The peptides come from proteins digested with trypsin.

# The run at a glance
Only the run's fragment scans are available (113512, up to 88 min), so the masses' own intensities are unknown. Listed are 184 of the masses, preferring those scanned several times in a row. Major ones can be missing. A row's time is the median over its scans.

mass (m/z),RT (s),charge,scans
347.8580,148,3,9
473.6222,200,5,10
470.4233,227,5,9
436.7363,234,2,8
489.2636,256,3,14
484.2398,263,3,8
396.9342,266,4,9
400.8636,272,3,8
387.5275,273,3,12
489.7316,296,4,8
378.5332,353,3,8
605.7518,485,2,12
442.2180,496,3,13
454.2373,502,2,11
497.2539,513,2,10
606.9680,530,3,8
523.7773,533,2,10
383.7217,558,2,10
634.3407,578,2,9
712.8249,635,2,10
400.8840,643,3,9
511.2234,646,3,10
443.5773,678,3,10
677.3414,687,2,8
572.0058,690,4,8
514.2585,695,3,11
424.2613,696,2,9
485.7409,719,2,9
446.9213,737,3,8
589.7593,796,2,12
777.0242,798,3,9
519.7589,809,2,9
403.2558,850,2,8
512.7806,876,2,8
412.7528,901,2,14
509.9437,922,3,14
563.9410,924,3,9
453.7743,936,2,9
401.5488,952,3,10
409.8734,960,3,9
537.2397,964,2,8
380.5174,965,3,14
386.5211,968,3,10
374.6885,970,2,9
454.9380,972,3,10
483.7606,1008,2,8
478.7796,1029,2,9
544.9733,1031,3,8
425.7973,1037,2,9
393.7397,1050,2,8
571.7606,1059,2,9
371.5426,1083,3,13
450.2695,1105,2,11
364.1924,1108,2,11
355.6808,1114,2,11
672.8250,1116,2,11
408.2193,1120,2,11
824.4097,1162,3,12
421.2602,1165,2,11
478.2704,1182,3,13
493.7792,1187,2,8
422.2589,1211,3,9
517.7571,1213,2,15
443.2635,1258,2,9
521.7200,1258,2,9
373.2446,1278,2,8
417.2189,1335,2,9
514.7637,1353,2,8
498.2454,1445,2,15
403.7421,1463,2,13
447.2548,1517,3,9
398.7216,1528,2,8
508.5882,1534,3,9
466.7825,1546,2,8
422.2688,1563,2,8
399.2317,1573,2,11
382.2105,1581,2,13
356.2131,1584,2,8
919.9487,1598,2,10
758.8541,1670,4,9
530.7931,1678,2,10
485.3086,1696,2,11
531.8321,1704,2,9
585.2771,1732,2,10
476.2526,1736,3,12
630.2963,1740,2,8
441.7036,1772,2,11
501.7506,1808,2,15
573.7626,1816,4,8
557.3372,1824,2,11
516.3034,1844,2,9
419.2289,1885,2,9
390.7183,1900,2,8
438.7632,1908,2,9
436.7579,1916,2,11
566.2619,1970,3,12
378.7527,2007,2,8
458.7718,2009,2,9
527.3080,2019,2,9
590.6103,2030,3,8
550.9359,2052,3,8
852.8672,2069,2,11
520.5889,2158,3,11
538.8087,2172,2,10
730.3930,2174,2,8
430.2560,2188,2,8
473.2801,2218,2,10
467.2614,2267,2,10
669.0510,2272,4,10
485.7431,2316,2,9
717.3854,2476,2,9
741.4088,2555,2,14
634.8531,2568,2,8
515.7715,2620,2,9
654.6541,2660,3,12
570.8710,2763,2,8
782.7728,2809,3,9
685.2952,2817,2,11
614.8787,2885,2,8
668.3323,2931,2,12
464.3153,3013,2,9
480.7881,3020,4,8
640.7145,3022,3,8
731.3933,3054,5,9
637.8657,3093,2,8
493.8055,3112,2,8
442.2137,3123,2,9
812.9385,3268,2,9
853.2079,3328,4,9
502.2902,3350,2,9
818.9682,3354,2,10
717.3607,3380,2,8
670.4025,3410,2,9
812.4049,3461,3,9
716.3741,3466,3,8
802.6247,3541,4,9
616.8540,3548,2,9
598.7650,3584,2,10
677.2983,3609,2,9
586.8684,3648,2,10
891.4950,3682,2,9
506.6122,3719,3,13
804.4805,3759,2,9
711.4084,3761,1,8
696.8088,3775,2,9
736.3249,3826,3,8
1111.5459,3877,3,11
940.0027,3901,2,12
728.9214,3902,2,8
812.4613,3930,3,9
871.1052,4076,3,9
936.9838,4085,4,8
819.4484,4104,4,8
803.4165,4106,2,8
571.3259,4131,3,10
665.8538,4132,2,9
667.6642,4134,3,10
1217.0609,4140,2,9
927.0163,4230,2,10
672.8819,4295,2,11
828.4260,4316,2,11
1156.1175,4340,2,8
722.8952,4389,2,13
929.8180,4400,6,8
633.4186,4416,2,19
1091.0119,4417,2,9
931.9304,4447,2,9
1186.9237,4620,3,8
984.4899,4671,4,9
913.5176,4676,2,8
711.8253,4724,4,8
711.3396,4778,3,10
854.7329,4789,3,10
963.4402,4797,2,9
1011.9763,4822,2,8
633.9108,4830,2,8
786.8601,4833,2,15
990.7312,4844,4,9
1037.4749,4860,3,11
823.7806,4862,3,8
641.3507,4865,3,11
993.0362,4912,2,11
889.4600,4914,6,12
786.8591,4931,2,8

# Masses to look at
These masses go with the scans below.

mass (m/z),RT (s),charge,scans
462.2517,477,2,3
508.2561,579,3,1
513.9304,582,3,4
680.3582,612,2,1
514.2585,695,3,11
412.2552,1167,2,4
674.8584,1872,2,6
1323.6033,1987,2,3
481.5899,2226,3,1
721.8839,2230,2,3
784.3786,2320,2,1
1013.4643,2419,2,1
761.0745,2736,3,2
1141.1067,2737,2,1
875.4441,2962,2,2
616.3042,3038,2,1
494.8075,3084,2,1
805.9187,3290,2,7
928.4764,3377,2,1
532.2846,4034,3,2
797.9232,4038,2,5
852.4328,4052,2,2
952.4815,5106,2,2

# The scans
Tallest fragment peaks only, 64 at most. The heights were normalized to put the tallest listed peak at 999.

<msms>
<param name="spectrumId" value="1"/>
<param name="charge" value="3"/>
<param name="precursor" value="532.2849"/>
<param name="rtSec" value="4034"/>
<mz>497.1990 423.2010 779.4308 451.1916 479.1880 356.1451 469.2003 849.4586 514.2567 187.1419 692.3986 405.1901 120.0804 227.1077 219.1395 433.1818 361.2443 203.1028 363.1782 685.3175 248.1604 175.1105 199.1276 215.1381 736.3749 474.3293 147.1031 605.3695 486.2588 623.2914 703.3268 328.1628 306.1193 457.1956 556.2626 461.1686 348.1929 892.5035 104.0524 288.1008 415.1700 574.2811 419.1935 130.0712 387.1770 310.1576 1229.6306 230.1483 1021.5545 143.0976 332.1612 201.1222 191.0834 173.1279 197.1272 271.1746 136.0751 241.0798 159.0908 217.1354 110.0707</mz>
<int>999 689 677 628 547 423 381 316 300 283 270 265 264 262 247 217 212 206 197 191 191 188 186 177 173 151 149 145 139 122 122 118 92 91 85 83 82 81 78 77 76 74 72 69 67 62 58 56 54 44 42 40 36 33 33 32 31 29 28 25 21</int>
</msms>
Possible sequences:
1. VFTPEEISSMILTK - confident, 99%
Labelled peaks: y7 (779.4308), internal PEE (356.1451), y6 (692.3986), F immonium (120.0804), y3 (361.2443), b6-H2O (685.3175), y2 (248.1604), y4 (474.3293), y5 (605.3695), b6 (703.3268), internal PEEIS (556.2626), b3 (348.1929), y8 (892.5035), M immonium (104.0524), b5 (574.2811), internal ISSM (419.1935), y11-H2O (1229.6306), y2-H2O (230.1483), y9 (1021.5545), internal SMI (332.1612)

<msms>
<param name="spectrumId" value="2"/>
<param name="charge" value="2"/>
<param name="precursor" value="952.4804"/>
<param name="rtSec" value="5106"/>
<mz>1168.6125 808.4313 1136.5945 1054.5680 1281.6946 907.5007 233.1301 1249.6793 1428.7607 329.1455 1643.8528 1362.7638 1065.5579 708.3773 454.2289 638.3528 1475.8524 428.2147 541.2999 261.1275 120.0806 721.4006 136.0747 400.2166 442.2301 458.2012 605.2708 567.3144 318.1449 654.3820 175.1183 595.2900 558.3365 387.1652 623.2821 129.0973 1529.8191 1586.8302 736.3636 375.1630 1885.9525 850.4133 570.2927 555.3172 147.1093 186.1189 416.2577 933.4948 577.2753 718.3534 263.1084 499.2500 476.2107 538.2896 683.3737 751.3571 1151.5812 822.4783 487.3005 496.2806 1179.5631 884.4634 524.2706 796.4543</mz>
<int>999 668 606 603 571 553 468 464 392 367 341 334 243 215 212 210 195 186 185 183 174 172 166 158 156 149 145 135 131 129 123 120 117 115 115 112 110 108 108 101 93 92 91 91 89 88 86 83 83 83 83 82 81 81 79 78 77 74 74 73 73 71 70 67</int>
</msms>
Possible sequences:
1. PYGGTFLNFVSYAAGALR - fairly confident, 90%
Labelled peaks: y11 (1168.6125), y8 (808.4313), y10 (1054.5680), y12 (1281.6946), y9 (907.5007), a2 (233.1301), y13 (1428.7607), y16 (1643.8528), b2 (261.1275), F immonium (120.0806), y7 (721.4006), Y immonium (136.0747), b5-H2O (458.2012), b6-H2O (605.2708), b3 (318.1449), y1 (175.1183), a6 (595.2900), y6 (558.3365), b6 (623.2821), y14 (1529.8191), y15 (1586.8302), b7 (736.3636), b4 (375.1630), b8 (850.4133), y4 (416.2577), b7-H2O (718.3534), b5 (476.2107), y11-NH3 (1151.5812), y5 (487.3005)

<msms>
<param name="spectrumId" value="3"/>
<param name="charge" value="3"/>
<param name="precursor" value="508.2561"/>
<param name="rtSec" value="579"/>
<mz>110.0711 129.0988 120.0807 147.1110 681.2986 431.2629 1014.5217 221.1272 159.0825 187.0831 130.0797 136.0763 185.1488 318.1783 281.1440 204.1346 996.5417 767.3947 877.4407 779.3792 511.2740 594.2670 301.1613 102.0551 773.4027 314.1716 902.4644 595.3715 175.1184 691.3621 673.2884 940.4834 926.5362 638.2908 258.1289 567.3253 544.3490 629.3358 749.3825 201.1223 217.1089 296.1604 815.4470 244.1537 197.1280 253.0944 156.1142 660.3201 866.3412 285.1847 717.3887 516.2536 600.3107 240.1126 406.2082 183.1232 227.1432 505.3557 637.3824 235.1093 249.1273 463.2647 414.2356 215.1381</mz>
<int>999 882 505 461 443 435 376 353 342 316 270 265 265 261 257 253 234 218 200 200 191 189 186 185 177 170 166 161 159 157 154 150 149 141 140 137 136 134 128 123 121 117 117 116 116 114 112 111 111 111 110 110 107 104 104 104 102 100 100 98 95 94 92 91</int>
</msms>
Possible sequences:
1. GEVSHDGSN[Ammonia-loss]LIINGK - doubtful, 35%
2. other - leaning, 65%
Labelled peaks: H immonium (110.0711), y1 (147.1110), y4 (431.2629), y3 (318.1783), y2 (204.1346), E immonium (102.0551), y5 (544.3490), b13++ (660.3201), b9 (866.3412), y4-NH3 (414.2356)

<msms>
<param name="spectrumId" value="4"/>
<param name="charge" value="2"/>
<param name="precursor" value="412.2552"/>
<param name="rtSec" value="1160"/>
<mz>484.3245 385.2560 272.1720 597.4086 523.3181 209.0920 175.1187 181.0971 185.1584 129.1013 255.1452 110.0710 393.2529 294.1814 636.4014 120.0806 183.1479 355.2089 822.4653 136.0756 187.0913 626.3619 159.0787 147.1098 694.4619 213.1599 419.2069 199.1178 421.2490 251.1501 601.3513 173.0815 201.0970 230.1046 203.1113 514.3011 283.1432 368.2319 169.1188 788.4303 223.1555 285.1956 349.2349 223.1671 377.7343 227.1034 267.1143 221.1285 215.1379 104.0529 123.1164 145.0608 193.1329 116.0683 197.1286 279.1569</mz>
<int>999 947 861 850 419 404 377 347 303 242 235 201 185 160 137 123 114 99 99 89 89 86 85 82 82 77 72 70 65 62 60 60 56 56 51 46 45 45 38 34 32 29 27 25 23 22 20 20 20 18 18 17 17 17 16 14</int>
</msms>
Possible sequences:
1. EPIVIPR - confident, 99%
Labelled peaks: y4 (484.3245), y3 (385.2560), y2 (272.1720), y5 (597.4086), b2-H2O (209.0920), y1 (175.1187), y2-NH3 (255.1452), y6 (694.4619), internal IV (213.1599), b4-H2O (421.2490), y3-NH3 (368.2319), b2 (227.1034)

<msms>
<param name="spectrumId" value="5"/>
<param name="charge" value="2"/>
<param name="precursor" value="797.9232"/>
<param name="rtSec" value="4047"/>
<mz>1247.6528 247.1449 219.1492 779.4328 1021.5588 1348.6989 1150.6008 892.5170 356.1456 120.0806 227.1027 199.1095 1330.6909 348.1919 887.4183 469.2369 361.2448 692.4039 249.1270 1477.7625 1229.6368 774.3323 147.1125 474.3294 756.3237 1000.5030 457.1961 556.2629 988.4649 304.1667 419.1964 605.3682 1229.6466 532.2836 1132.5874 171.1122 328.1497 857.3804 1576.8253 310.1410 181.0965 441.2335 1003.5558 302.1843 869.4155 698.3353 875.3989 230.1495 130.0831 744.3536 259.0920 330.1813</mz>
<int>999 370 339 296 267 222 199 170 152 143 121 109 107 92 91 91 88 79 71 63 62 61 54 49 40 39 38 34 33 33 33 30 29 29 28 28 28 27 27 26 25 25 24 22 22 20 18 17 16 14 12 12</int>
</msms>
The same neutral mass as scan 1, in a different charge state and at about the same time. Shared peaks include that scan's b3, y3, y4, y5, y6, y7, y8 and y9.
Possible sequences:
1. VFTPEEISSMILTK - confident, 99%
Labelled peaks: y11 (1247.6528), b2 (247.1449), a2 (219.1492), y7 (779.4328), y9 (1021.5588), y12 (1348.6989), y10 (1150.6008), y8 (892.5170), internal PEE (356.1456), F immonium (120.0806), internal PE (227.1027), internal TP (199.1095), y12-H2O (1330.6909), b3 (348.1919), y3 (361.2448), y6 (692.4039), y13-H2O (1477.7625), y1 (147.1125), y4 (474.3294), internal TPEE (457.1961), internal PEEIS (556.2629), internal ISSM (419.1964), y5 (605.3682), y11-H2O (1229.6466), y10-H2O (1132.5874), internal TP-CO (171.1122), internal TPE (328.1497), internal TPE-H2O (310.1410), internal TP-H2O (181.0965), y9-H2O (1003.5558), y2-H2O (230.1495), internal EE (259.0920), b3-H2O (330.1813)

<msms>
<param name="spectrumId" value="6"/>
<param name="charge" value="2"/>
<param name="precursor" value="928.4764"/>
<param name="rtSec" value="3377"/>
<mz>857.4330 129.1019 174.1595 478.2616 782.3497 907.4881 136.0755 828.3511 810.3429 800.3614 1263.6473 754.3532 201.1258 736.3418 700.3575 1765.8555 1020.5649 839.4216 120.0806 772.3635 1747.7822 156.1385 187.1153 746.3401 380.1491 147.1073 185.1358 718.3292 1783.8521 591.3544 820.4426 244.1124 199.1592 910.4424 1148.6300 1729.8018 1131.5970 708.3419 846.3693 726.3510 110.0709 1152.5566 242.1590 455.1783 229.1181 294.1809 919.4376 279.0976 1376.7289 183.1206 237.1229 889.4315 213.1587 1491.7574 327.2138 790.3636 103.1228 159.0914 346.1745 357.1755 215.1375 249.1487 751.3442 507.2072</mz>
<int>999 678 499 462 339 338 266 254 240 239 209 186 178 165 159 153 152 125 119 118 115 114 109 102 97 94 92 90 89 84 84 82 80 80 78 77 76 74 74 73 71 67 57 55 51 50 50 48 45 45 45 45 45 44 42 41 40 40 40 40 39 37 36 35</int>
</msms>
Possible sequences:
1. VTYDLDQISTQLPSFK selected as M+1 - confident, 99%
Labelled peaks: y1-H2O (129.1019), y4 (478.2616), y8 (907.4881), Y immonium (136.0755), y11 (1263.6473), b2 (201.1258), y9 (1020.5649), F immonium (120.0806), y5 (591.3544), y7 (820.4426), y10 (1148.6300), y10-NH3 (1131.5970), y2 (294.1809), y12 (1376.7289), y13 (1491.7574), b3-H2O (346.1745), internal LDQ (357.1755), internal YDLD (507.2072)

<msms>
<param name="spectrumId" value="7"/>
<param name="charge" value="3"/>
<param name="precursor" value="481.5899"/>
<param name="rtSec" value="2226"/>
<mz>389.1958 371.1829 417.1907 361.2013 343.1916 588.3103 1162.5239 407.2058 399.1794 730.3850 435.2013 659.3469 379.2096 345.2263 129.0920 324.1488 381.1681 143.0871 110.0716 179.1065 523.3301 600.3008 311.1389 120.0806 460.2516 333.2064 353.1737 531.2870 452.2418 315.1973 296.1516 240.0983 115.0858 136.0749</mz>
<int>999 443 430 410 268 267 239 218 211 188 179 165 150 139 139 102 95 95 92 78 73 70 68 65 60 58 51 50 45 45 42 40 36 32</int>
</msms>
Possible sequences:
1. EQAASLIAAGADGLR - confident, 99%
Labelled peaks: y6 (588.3103), y8 (730.3850), y7 (659.3469), y3 (345.2263), b6 (600.3008), b3-H2O (311.1389), y4 (460.2516), y5 (531.2870), b2-H2O (240.0983)

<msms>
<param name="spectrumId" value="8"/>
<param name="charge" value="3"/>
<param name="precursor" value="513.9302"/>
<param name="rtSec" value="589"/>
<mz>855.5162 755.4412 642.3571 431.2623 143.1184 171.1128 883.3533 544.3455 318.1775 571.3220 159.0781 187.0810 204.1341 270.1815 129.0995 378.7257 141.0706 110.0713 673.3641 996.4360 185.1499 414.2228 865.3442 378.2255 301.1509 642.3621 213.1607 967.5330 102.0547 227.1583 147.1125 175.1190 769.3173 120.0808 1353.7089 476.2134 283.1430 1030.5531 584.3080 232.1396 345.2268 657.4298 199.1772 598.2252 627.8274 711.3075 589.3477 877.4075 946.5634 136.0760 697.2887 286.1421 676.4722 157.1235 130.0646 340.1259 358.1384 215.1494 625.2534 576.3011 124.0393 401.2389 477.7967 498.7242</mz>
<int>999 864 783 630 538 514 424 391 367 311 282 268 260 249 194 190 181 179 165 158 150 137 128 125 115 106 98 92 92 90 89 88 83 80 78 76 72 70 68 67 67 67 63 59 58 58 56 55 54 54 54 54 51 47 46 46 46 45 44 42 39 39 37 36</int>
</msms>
Possible sequences:
1. GEVSHDGSNLIINGK - confident, 99%
Labelled peaks: y4 (431.2623), b9 (883.3533), y5 (544.3455), y3 (318.1775), a2 (159.0781), y2 (204.1341), H immonium (110.0713), b10 (996.4360), b9-H2O (865.3442), y3-NH3 (301.1509), E immonium (102.0547), y1 (147.1125), b8 (769.3173), y13 (1353.7089), y10 (1030.5531), y11++ (584.3080), y6 (657.4298), y12++ (627.8274), b3 (286.1421), internal SHD (340.1259), b6 (625.2534), b10++ (498.7242)

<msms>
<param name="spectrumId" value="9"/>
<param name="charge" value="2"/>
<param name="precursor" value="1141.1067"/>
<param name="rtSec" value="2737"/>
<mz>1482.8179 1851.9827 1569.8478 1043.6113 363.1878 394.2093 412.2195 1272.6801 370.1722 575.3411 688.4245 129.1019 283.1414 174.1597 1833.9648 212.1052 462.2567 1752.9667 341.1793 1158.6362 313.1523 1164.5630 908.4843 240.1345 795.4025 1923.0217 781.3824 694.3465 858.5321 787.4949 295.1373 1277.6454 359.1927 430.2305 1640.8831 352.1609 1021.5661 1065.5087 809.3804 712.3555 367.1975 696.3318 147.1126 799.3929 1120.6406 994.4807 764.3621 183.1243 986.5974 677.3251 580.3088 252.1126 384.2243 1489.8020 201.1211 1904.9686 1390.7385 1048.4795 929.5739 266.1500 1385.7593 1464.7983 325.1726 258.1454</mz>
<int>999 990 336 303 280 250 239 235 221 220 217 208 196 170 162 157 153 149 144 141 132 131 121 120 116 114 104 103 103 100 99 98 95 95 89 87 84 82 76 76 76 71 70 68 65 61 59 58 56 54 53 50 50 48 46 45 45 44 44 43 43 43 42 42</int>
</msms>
Possible sequences:
1. GTVTAPNASPINDGGAAVILVSEK - confident, 99%
Labelled peaks: y15 (1482.8179), y19 (1851.9827), y16 (1569.8478), y11 (1043.6113), y3 (363.1878), b5-H2O (412.2195), y13 (1272.6801), internal PNAS (370.1722), y5 (575.3411), y6 (688.4245), y1-H2O (129.1019), internal APN (283.1414), y19-H2O (1833.9648), internal PN (212.1052), y4 (462.2567), b4-H2O (341.1793), y12 (1158.6362), b3-H2O (240.1345), y20 (1923.0217), b9-H2O (781.3824), b8-H2O (694.3465), y8 (858.5321), y7 (787.4949), b4 (359.1927), b5 (430.2305), y17 (1640.8831), y1 (147.1126), b9 (799.3929), y10 (986.5974), internal PNASPI (580.3088), y9 (929.5739), y14 (1385.7593), y15-H2O (1464.7983), b3 (258.1454)

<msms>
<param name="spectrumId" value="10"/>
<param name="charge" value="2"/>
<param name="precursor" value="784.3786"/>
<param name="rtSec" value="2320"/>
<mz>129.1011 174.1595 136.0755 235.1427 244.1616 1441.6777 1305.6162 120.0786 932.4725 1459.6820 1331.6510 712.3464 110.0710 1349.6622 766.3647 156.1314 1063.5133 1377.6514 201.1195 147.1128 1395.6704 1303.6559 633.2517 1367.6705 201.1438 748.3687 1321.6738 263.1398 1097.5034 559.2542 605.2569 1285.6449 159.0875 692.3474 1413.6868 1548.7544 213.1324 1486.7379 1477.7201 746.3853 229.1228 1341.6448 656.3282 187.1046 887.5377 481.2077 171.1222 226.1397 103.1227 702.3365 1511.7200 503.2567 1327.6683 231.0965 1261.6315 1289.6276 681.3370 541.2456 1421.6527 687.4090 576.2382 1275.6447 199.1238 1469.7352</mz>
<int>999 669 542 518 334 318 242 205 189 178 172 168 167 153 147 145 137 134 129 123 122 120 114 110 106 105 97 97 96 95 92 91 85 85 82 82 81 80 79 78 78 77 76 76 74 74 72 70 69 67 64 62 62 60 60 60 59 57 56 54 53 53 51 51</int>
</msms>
Possible sequences:
1. YVGGQMSVEMEIPK - fairly confident, 90%
Labelled peaks: y1-H2O (129.1011), Y immonium (136.0755), a2 (235.1427), y2 (244.1616), y12 (1305.6162), y8 (932.4725), y9 (1063.5133), y1 (147.1128), b2 (263.1398), y6 (746.3853), b13 (1421.6527)

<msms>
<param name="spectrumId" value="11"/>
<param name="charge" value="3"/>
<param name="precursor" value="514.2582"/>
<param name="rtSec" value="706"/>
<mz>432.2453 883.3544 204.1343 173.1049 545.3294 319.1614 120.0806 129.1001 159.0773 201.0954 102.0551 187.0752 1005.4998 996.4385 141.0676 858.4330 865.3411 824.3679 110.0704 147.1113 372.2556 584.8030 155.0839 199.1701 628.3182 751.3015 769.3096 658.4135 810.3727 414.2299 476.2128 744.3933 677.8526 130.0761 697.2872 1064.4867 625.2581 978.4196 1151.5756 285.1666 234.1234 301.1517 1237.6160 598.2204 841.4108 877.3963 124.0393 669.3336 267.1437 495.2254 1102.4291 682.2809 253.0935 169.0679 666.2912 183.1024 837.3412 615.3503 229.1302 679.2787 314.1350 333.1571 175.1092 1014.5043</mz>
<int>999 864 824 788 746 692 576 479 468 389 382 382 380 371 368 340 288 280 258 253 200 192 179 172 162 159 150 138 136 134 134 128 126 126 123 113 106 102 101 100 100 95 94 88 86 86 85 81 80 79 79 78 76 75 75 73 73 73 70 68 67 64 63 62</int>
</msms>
Compared with scan 8, this peptide measures about 0.98 Da heavier. Recurring here: that scan's b6, b8, b9, b10, y1 and y2. Moved by the same mass, divided by the ion's charge: that scan's y3 to 319.1614, y4 to 432.2453, y5 to 545.3294, y6 to 658.4135, y11++ to 584.8030.
Possible sequences:
1. GEVSHDGSNLIIN[Deamidated]GK - confident, 99%
Labelled peaks: y4 (432.2453), b9 (883.3544), y2 (204.1343), y5 (545.3294), y3 (319.1614), a2 (159.0773), E immonium (102.0551), b10 (996.4385), b9-H2O (865.3411), H immonium (110.0704), y1 (147.1113), y11++ (584.8030), y12++ (628.3182), b8-H2O (751.3015), b8 (769.3096), y6 (658.4135), y13++ (677.8526), b6 (625.2581), b10-H2O (978.4196), y11-NH3 (1151.5756), y3-H2O (301.1517), y12-H2O (1237.6160), b7 (682.2809), internal HD (253.0935), y10-NH3 (1014.5043)

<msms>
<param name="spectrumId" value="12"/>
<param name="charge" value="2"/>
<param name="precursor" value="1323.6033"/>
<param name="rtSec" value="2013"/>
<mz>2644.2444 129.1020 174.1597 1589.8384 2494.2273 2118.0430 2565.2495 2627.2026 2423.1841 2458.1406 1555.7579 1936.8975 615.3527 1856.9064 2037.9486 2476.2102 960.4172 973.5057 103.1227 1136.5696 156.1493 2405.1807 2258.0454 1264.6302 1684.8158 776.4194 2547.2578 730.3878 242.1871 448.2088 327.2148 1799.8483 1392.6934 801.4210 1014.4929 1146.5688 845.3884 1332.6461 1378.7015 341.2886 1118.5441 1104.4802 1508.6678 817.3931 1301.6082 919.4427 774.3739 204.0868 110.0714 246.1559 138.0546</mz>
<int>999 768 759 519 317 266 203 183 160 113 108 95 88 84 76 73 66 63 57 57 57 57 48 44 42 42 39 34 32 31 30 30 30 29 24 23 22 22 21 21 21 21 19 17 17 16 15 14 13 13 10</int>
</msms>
Possible sequences:
1. ADLSGYTHDGSFQ[Deamidated]QYATADAVQAAR selected as M+2 - fairly confident, 85%
2. other - doubtful, 15%
Labelled peaks: y23 (2458.1406), y18 (1936.8975), y6 (615.3527), y19 (2037.9486), b9 (960.4172), y10 (973.5057), y11 (1136.5696), y21 (2258.0454), y12 (1264.6302), y16 (1684.8158), y7 (730.3878), y17 (1799.8483), y8 (801.4210), b8 (845.3884), y11-H2O (1118.5441), b11 (1104.4802), b14 (1508.6678), a8 (817.3931), H immonium (110.0714), y2 (246.1559)

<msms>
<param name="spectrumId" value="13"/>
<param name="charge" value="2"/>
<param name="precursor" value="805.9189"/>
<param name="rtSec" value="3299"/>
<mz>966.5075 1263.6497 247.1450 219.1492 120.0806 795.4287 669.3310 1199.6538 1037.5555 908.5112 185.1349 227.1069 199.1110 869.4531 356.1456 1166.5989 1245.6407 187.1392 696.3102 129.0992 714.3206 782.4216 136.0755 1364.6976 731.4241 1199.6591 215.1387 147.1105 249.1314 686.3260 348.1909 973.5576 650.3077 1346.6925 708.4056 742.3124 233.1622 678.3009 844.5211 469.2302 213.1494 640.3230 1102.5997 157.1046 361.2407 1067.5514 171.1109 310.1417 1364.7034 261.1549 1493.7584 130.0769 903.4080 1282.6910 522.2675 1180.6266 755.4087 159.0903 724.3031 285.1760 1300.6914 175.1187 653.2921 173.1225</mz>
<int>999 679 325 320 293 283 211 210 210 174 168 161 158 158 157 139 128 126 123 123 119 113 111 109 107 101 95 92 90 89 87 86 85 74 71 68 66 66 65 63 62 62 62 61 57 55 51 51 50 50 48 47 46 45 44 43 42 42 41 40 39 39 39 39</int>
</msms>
Against scan 1, the neutral mass is about 15.99 Da heavier. Recurring here: scan 1's b3 and y3. Shifted by that mass: that scan's y7 to 795.4287, y8 to 908.5112, y9 to 1037.5555.
Possible sequences:
1. VFTPEEISSM[Oxidation]ILTK - confident, 99%
Labelled peaks: y11 (1263.6497), b2 (247.1450), a2 (219.1492), F immonium (120.0806), y7 (795.4287), y11-CH4SO (1199.6538), y9 (1037.5555), y8 (908.5112), internal PEE (356.1456), y10 (1166.5989), y11-H2O (1245.6407), y12 (1364.6976), y1 (147.1105), b3 (348.1909), y9-CH4SO (973.5576), y12-H2O (1346.6925), internal PEEI (469.2302), y10-CH4SO (1102.5997), y3 (361.2407), y13-H2O (1493.7584), y12-CH4SO (1300.6914)

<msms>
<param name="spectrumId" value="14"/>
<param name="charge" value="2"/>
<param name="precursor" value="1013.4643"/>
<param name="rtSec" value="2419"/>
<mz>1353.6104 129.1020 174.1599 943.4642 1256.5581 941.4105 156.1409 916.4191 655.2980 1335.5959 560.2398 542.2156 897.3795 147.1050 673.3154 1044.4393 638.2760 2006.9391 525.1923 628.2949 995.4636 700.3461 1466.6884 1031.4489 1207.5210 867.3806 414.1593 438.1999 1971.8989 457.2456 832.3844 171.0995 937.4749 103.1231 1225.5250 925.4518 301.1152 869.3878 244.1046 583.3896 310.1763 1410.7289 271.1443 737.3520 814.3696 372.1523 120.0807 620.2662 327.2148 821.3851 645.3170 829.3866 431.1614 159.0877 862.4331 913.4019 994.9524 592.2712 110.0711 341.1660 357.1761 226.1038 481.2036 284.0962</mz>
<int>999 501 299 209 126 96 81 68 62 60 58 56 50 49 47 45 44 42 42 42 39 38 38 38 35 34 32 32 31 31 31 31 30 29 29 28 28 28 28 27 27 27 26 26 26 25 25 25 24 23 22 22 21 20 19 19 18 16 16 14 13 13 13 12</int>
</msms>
Possible sequences:
1. TSAGNELPPQDSEGWFYK - confident, 99%
Labelled peaks: y11 (1353.6104), y1-H2O (129.1020), y10 (1256.5581), y7 (916.4191), b7-H2O (655.2980), y11-H2O (1335.5959), b6-H2O (542.2156), b7 (673.3154), y5 (700.3461), y12 (1466.6884), y8 (1031.4489), b5-NH3 (414.1593), internal PPQD (438.1999), y3 (457.2456), internal GNE (301.1152), y2 (310.1763), internal AGNE (372.1523), F immonium (120.0807), y10-NH3++ (620.2662), a7 (645.3170), y6 (829.3866), internal NEL (357.1761)

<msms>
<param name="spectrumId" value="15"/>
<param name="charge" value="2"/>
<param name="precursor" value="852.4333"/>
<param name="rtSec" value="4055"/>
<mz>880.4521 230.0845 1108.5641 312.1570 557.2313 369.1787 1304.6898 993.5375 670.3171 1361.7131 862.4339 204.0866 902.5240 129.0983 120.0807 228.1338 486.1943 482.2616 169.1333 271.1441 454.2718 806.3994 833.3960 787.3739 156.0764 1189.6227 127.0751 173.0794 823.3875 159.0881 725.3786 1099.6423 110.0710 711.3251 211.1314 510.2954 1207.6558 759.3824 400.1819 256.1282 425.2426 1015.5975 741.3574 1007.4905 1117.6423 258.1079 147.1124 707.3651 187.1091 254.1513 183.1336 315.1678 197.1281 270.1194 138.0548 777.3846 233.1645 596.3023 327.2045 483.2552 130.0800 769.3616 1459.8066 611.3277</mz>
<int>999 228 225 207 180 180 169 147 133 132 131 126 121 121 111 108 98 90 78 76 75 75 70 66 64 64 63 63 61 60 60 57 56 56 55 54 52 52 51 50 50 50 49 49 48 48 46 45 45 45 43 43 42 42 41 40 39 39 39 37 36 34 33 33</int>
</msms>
Possible sequences:
1. DGGLGPVDIPLIADTNH - confident, 99%
Labelled peaks: y8 (880.4521), y10 (1108.5641), internal PVD (312.1570), y5 (557.2313), internal GPVD (369.1787), y12 (1304.6898), y9 (993.5375), y6 (670.3171), y13 (1361.7131), y8-H2O (862.4339), internal GGL (228.1338), y4 (486.1943), internal PV-CO (169.1333), b9-H2O (806.3994), y1 (156.0764), y11-H2O (1189.6227), H immonium (110.0710), b8 (711.3251), internal PLIAD (510.2954), b5 (400.1819), internal PVDI (425.2426), internal GPV (254.1513), internal PV (197.1281), y2 (270.1194), b7 (596.3023)

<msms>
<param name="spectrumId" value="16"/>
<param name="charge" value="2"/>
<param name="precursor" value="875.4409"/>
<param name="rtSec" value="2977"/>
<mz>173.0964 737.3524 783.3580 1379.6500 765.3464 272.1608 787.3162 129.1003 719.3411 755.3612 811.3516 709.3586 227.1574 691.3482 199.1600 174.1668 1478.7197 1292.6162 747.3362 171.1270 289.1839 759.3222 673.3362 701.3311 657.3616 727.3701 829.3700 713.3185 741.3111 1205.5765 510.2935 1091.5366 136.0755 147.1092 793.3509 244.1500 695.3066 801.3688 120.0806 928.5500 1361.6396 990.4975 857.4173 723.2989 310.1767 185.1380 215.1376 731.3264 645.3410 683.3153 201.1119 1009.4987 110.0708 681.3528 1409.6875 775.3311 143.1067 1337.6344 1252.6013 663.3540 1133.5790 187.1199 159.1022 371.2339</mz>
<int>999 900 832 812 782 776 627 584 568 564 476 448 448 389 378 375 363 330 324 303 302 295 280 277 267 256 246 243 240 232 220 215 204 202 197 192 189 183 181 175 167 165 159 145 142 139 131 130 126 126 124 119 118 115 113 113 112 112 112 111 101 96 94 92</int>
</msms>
Possible sequences:
1. TAVVSSNTDFAFSLYK - confident, 99%
Labelled peaks: y12 (1379.6500), b3 (272.1608), y13 (1478.7197), y11 (1292.6162), y5 (657.3616), y10 (1205.5765), y4 (510.2935), y9 (1091.5366), Y immonium (136.0755), F immonium (120.0806), y12-H2O (1361.6396), y8 (990.4975), y2 (310.1767), b4 (371.2339)

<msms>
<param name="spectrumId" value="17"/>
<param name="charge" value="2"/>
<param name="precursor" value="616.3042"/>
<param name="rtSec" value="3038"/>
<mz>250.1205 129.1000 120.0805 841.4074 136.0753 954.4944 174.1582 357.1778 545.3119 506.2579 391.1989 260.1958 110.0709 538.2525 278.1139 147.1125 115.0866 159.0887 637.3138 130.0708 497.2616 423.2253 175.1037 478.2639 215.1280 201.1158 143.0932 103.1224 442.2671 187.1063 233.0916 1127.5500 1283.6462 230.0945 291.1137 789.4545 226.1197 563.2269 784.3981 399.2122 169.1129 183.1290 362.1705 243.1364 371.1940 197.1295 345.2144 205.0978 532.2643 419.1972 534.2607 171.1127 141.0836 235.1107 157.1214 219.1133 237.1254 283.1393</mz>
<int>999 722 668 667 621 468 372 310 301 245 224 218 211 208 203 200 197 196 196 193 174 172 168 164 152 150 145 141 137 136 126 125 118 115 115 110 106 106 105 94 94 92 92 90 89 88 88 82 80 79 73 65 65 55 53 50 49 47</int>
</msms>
Possible sequences:
1. NYLGFVDFEK - confident, 99%
Labelled peaks: a2 (250.1205), F immonium (120.0805), y7 (841.4074), Y immonium (136.0753), y8 (954.4944), b3 (391.1989), y4 (538.2525), b2 (278.1139), y1 (147.1125), y5 (637.3138), y3 (423.2253), y6 (784.3981), internal FVD (362.1705), internal GF (205.0978), internal LG (171.1127)

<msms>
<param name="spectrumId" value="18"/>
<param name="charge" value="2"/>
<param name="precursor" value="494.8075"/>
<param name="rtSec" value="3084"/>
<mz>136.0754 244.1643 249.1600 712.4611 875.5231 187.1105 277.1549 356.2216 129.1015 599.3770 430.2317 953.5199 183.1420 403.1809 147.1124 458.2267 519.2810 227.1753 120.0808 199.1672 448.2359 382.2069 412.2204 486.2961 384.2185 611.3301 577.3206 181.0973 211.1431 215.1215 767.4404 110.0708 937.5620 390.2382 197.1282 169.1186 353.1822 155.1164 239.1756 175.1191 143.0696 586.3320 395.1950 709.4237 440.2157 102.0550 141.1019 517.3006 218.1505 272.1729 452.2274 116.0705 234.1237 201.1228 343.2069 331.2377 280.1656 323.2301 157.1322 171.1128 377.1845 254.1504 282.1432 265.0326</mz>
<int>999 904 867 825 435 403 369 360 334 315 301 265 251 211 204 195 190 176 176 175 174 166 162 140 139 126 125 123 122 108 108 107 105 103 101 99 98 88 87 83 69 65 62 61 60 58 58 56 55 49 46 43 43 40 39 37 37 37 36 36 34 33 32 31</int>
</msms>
Possible sequences:
1. IYLLELPK - tentative, 50%
2. LYLLEIPK - tentative, 50%
The I/L forms fit the peaks equally well.
Labelled peaks (best match): Y immonium (136.0754), y2 (244.1643), a2 (249.1600), y6 (712.4611), y7 (875.5231), b2 (277.1549), y1-H2O (129.1015), y5 (599.3770), y1 (147.1124), internal YLLE (519.2810), internal LL (227.1753), y4 (486.2961), internal LP (211.1431), b3 (390.2382), E immonium (102.0550)

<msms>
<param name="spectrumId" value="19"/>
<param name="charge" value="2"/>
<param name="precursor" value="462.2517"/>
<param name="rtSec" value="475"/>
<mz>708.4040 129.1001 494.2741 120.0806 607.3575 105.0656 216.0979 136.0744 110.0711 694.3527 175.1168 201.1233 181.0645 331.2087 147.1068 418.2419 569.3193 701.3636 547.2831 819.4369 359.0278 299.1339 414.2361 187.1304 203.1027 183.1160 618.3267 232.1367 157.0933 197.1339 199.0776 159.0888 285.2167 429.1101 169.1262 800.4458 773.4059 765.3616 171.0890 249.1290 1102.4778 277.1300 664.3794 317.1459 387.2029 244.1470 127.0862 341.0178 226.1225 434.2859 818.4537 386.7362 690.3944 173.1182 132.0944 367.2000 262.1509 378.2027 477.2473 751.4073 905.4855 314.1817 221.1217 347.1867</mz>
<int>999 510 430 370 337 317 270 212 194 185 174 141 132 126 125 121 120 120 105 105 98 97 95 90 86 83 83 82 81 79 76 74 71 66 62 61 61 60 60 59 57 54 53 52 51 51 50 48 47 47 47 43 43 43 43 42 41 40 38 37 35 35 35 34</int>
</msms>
Possible sequences:
1. SQTLYVGR - confident, 99%
Labelled peaks: y6 (708.4040), y4 (494.2741), y5 (607.3575), b2 (216.0979), Y immonium (136.0744), y1 (175.1168), y3 (331.2087), y7-NH3 (819.4369), b3-H2O (299.1339), y2 (232.1367), b3 (317.1459), y7-H2O (818.4537), y6-H2O (690.3944), internal TLY (378.2027), y4-NH3 (477.2473), y3-NH3 (314.1817)

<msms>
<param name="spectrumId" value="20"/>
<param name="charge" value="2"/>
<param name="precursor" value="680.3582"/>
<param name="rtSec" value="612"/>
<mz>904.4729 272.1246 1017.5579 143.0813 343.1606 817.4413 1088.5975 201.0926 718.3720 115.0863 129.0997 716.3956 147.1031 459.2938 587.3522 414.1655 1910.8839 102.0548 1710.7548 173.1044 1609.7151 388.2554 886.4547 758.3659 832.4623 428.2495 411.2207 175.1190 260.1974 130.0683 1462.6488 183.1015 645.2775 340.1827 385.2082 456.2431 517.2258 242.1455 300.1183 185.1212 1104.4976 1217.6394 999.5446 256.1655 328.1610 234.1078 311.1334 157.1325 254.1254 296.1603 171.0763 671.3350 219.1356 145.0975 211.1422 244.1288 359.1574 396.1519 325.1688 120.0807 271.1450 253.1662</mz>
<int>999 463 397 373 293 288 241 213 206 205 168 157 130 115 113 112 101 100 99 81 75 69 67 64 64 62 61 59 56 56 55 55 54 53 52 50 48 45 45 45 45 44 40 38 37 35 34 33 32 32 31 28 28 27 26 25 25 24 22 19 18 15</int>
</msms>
Possible sequences:
1. AAEALSTEQAQIK - confident, 99%
Labelled peaks: y8 (904.4729), b3 (272.1246), y9 (1017.5579), b2 (143.0813), b4 (343.1606), y7 (817.4413), y10 (1088.5975), a2 (115.0863), y6 (716.3956), y4 (459.2938), y5 (587.3522), E immonium (102.0548), y3 (388.2554), a5 (428.2495), y2 (260.1974), internal AEAL (385.2082), b5 (456.2431), y11 (1217.6394), y9-H2O (999.5446), internal QAQ (328.1610), a3 (244.1288), internal TEQ (359.1574)

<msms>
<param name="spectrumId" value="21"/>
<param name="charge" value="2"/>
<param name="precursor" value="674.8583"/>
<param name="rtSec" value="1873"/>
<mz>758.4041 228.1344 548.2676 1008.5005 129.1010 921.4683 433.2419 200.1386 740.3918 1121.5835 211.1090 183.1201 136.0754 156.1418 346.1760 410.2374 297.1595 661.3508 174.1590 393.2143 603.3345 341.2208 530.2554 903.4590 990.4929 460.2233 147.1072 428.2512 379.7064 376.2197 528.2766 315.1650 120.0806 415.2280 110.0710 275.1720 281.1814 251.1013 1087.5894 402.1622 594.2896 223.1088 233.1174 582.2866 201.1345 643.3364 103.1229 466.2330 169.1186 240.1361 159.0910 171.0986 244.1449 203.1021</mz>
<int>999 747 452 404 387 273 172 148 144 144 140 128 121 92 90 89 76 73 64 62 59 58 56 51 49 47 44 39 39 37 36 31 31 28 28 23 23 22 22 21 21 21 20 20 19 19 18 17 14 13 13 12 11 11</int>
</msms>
Possible sequences:
1. LNISYPIN[Deamidated]GTQK - confident, 99%
Labelled peaks: y7 (758.4041), b2 (228.1344), y5 (548.2676), y9 (1008.5005), y1-H2O (129.1010), y8 (921.4683), y4 (433.2419), a2 (200.1386), y7-H2O (740.3918), y10 (1121.5835), b2-NH3 (211.1090), Y immonium (136.0754), b4-H2O (410.2374), y6 (661.3508), b3 (341.2208), y5-H2O (530.2554), y8-H2O (903.4590), y9-H2O (990.4929), b4 (428.2512), y7++ (379.7064), y3 (376.2197), internal NIS (315.1650), y4-H2O (415.2280), y2 (275.1720), internal SY (251.1013), internal N[Deamidated]GTQ (402.1622), internal SY-CO (223.1088), y6-H2O (643.3364)

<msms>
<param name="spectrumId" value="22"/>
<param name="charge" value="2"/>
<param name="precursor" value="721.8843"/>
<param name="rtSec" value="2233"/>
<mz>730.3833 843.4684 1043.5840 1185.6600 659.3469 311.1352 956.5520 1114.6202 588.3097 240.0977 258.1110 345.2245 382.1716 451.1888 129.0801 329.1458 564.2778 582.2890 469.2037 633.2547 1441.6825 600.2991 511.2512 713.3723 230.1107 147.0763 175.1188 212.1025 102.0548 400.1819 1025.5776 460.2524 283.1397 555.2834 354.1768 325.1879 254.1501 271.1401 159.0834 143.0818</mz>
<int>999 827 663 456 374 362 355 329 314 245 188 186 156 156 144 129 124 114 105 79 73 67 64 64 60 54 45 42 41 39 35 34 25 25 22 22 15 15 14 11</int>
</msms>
Same neutral mass as scan 7, at another charge and at about the same time. Shared peaks include that scan's b6, y3, y4, y6, y7 and y8.
Possible sequences:
1. EQAASLIAAGADGLR - confident, 99%
Labelled peaks: y8 (730.3833), y9 (843.4684), y11 (1043.5840), y13 (1185.6600), y7 (659.3469), b3-H2O (311.1352), y10 (956.5520), y12 (1114.6202), y6 (588.3097), b2-H2O (240.0977), b2 (258.1110), y3 (345.2245), b4-H2O (382.1716), b3 (329.1458), b6-H2O (582.2890), b5-H2O (469.2037), b6 (600.2991), a2 (230.1107), y1 (175.1188), a1 (102.0548), b4 (400.1819), y11-H2O (1025.5776), y4 (460.2524), internal QAA (271.1401), internal AA (143.0818)

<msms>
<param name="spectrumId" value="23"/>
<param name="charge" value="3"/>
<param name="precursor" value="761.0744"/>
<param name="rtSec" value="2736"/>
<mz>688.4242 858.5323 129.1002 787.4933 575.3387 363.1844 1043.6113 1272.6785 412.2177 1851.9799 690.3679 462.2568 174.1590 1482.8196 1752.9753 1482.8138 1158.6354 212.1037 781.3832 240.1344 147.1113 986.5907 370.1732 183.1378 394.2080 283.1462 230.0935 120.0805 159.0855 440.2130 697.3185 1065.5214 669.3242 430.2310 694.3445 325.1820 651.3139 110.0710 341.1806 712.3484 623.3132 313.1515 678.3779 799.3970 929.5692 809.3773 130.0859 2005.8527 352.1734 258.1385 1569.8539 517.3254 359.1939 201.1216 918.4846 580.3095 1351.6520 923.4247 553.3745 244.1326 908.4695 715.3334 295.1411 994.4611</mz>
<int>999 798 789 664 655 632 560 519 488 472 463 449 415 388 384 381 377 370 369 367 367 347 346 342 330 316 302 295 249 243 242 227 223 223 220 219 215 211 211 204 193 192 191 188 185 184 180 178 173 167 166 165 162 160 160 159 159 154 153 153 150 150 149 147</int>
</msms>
The same neutral mass as scan 9, in a different charge state and at about the same time. The peaks in common include that scan's y9, y10, y11, y12, y13, y15, y16 and y19.
Possible sequences:
1. GTVTAPNASPINDGGAAVILVSEK - confident, 99%
Labelled peaks: y6 (688.4242), y8 (858.5323), y7 (787.4933), y5 (575.3387), y3 (363.1844), y11 (1043.6113), y13 (1272.6785), b5-H2O (412.2177), y19 (1851.9799), y4 (462.2568), y15 (1482.8138), y12 (1158.6354), internal PN (212.1037), b9-H2O (781.3832), b3-H2O (240.1344), y1 (147.1113), y10 (986.5907), internal PNAS (370.1732), internal PIND (440.2130), b5 (430.2310), b8-H2O (694.3445), b4-H2O (341.1806), b7-H2O (623.3132), b9 (799.3970), y9 (929.5692), y1-NH3 (130.0859), y16 (1569.8539), b4 (359.1939), internal TV (201.1216), internal PNASPI (580.3095)

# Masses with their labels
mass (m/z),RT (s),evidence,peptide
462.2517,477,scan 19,SQTLYVGR
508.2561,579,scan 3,GEVSHDGSN[Ammonia-loss]LIINGK (only a guess)
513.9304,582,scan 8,GEVSHDGSNLIINGK
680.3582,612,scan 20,AAEALSTEQAQIK
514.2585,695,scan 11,GEVSHDGSNLIIN[Deamidated]GK
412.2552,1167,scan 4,EPIVIPR
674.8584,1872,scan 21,LNISYPIN[Deamidated]GTQK
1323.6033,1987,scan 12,ADLSGYTHDGSFQ[Deamidated]QYATADAVQAAR selected as M+2
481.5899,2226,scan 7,EQAASLIAAGADGLR
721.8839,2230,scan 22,EQAASLIAAGADGLR
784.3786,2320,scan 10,YVGGQMSVEMEIPK
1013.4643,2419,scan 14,TSAGNELPPQDSEGWFYK
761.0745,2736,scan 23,GTVTAPNASPINDGGAAVILVSEK
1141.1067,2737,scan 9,GTVTAPNASPINDGGAAVILVSEK
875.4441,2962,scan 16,TAVVSSNTDFAFSLYK
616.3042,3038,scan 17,NYLGFVDFEK
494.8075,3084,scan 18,IYLLELPK (I or L uncertain)
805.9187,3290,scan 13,VFTPEEISSM[Oxidation]ILTK
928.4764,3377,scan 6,VTYDLDQISTQLPSFK selected as M+1
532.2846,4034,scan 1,VFTPEEISSMILTK
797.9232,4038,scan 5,VFTPEEISSMILTK
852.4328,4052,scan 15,DGGLGPVDIPLIADTNH
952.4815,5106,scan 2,PYGGTFLNFVSYAAGALR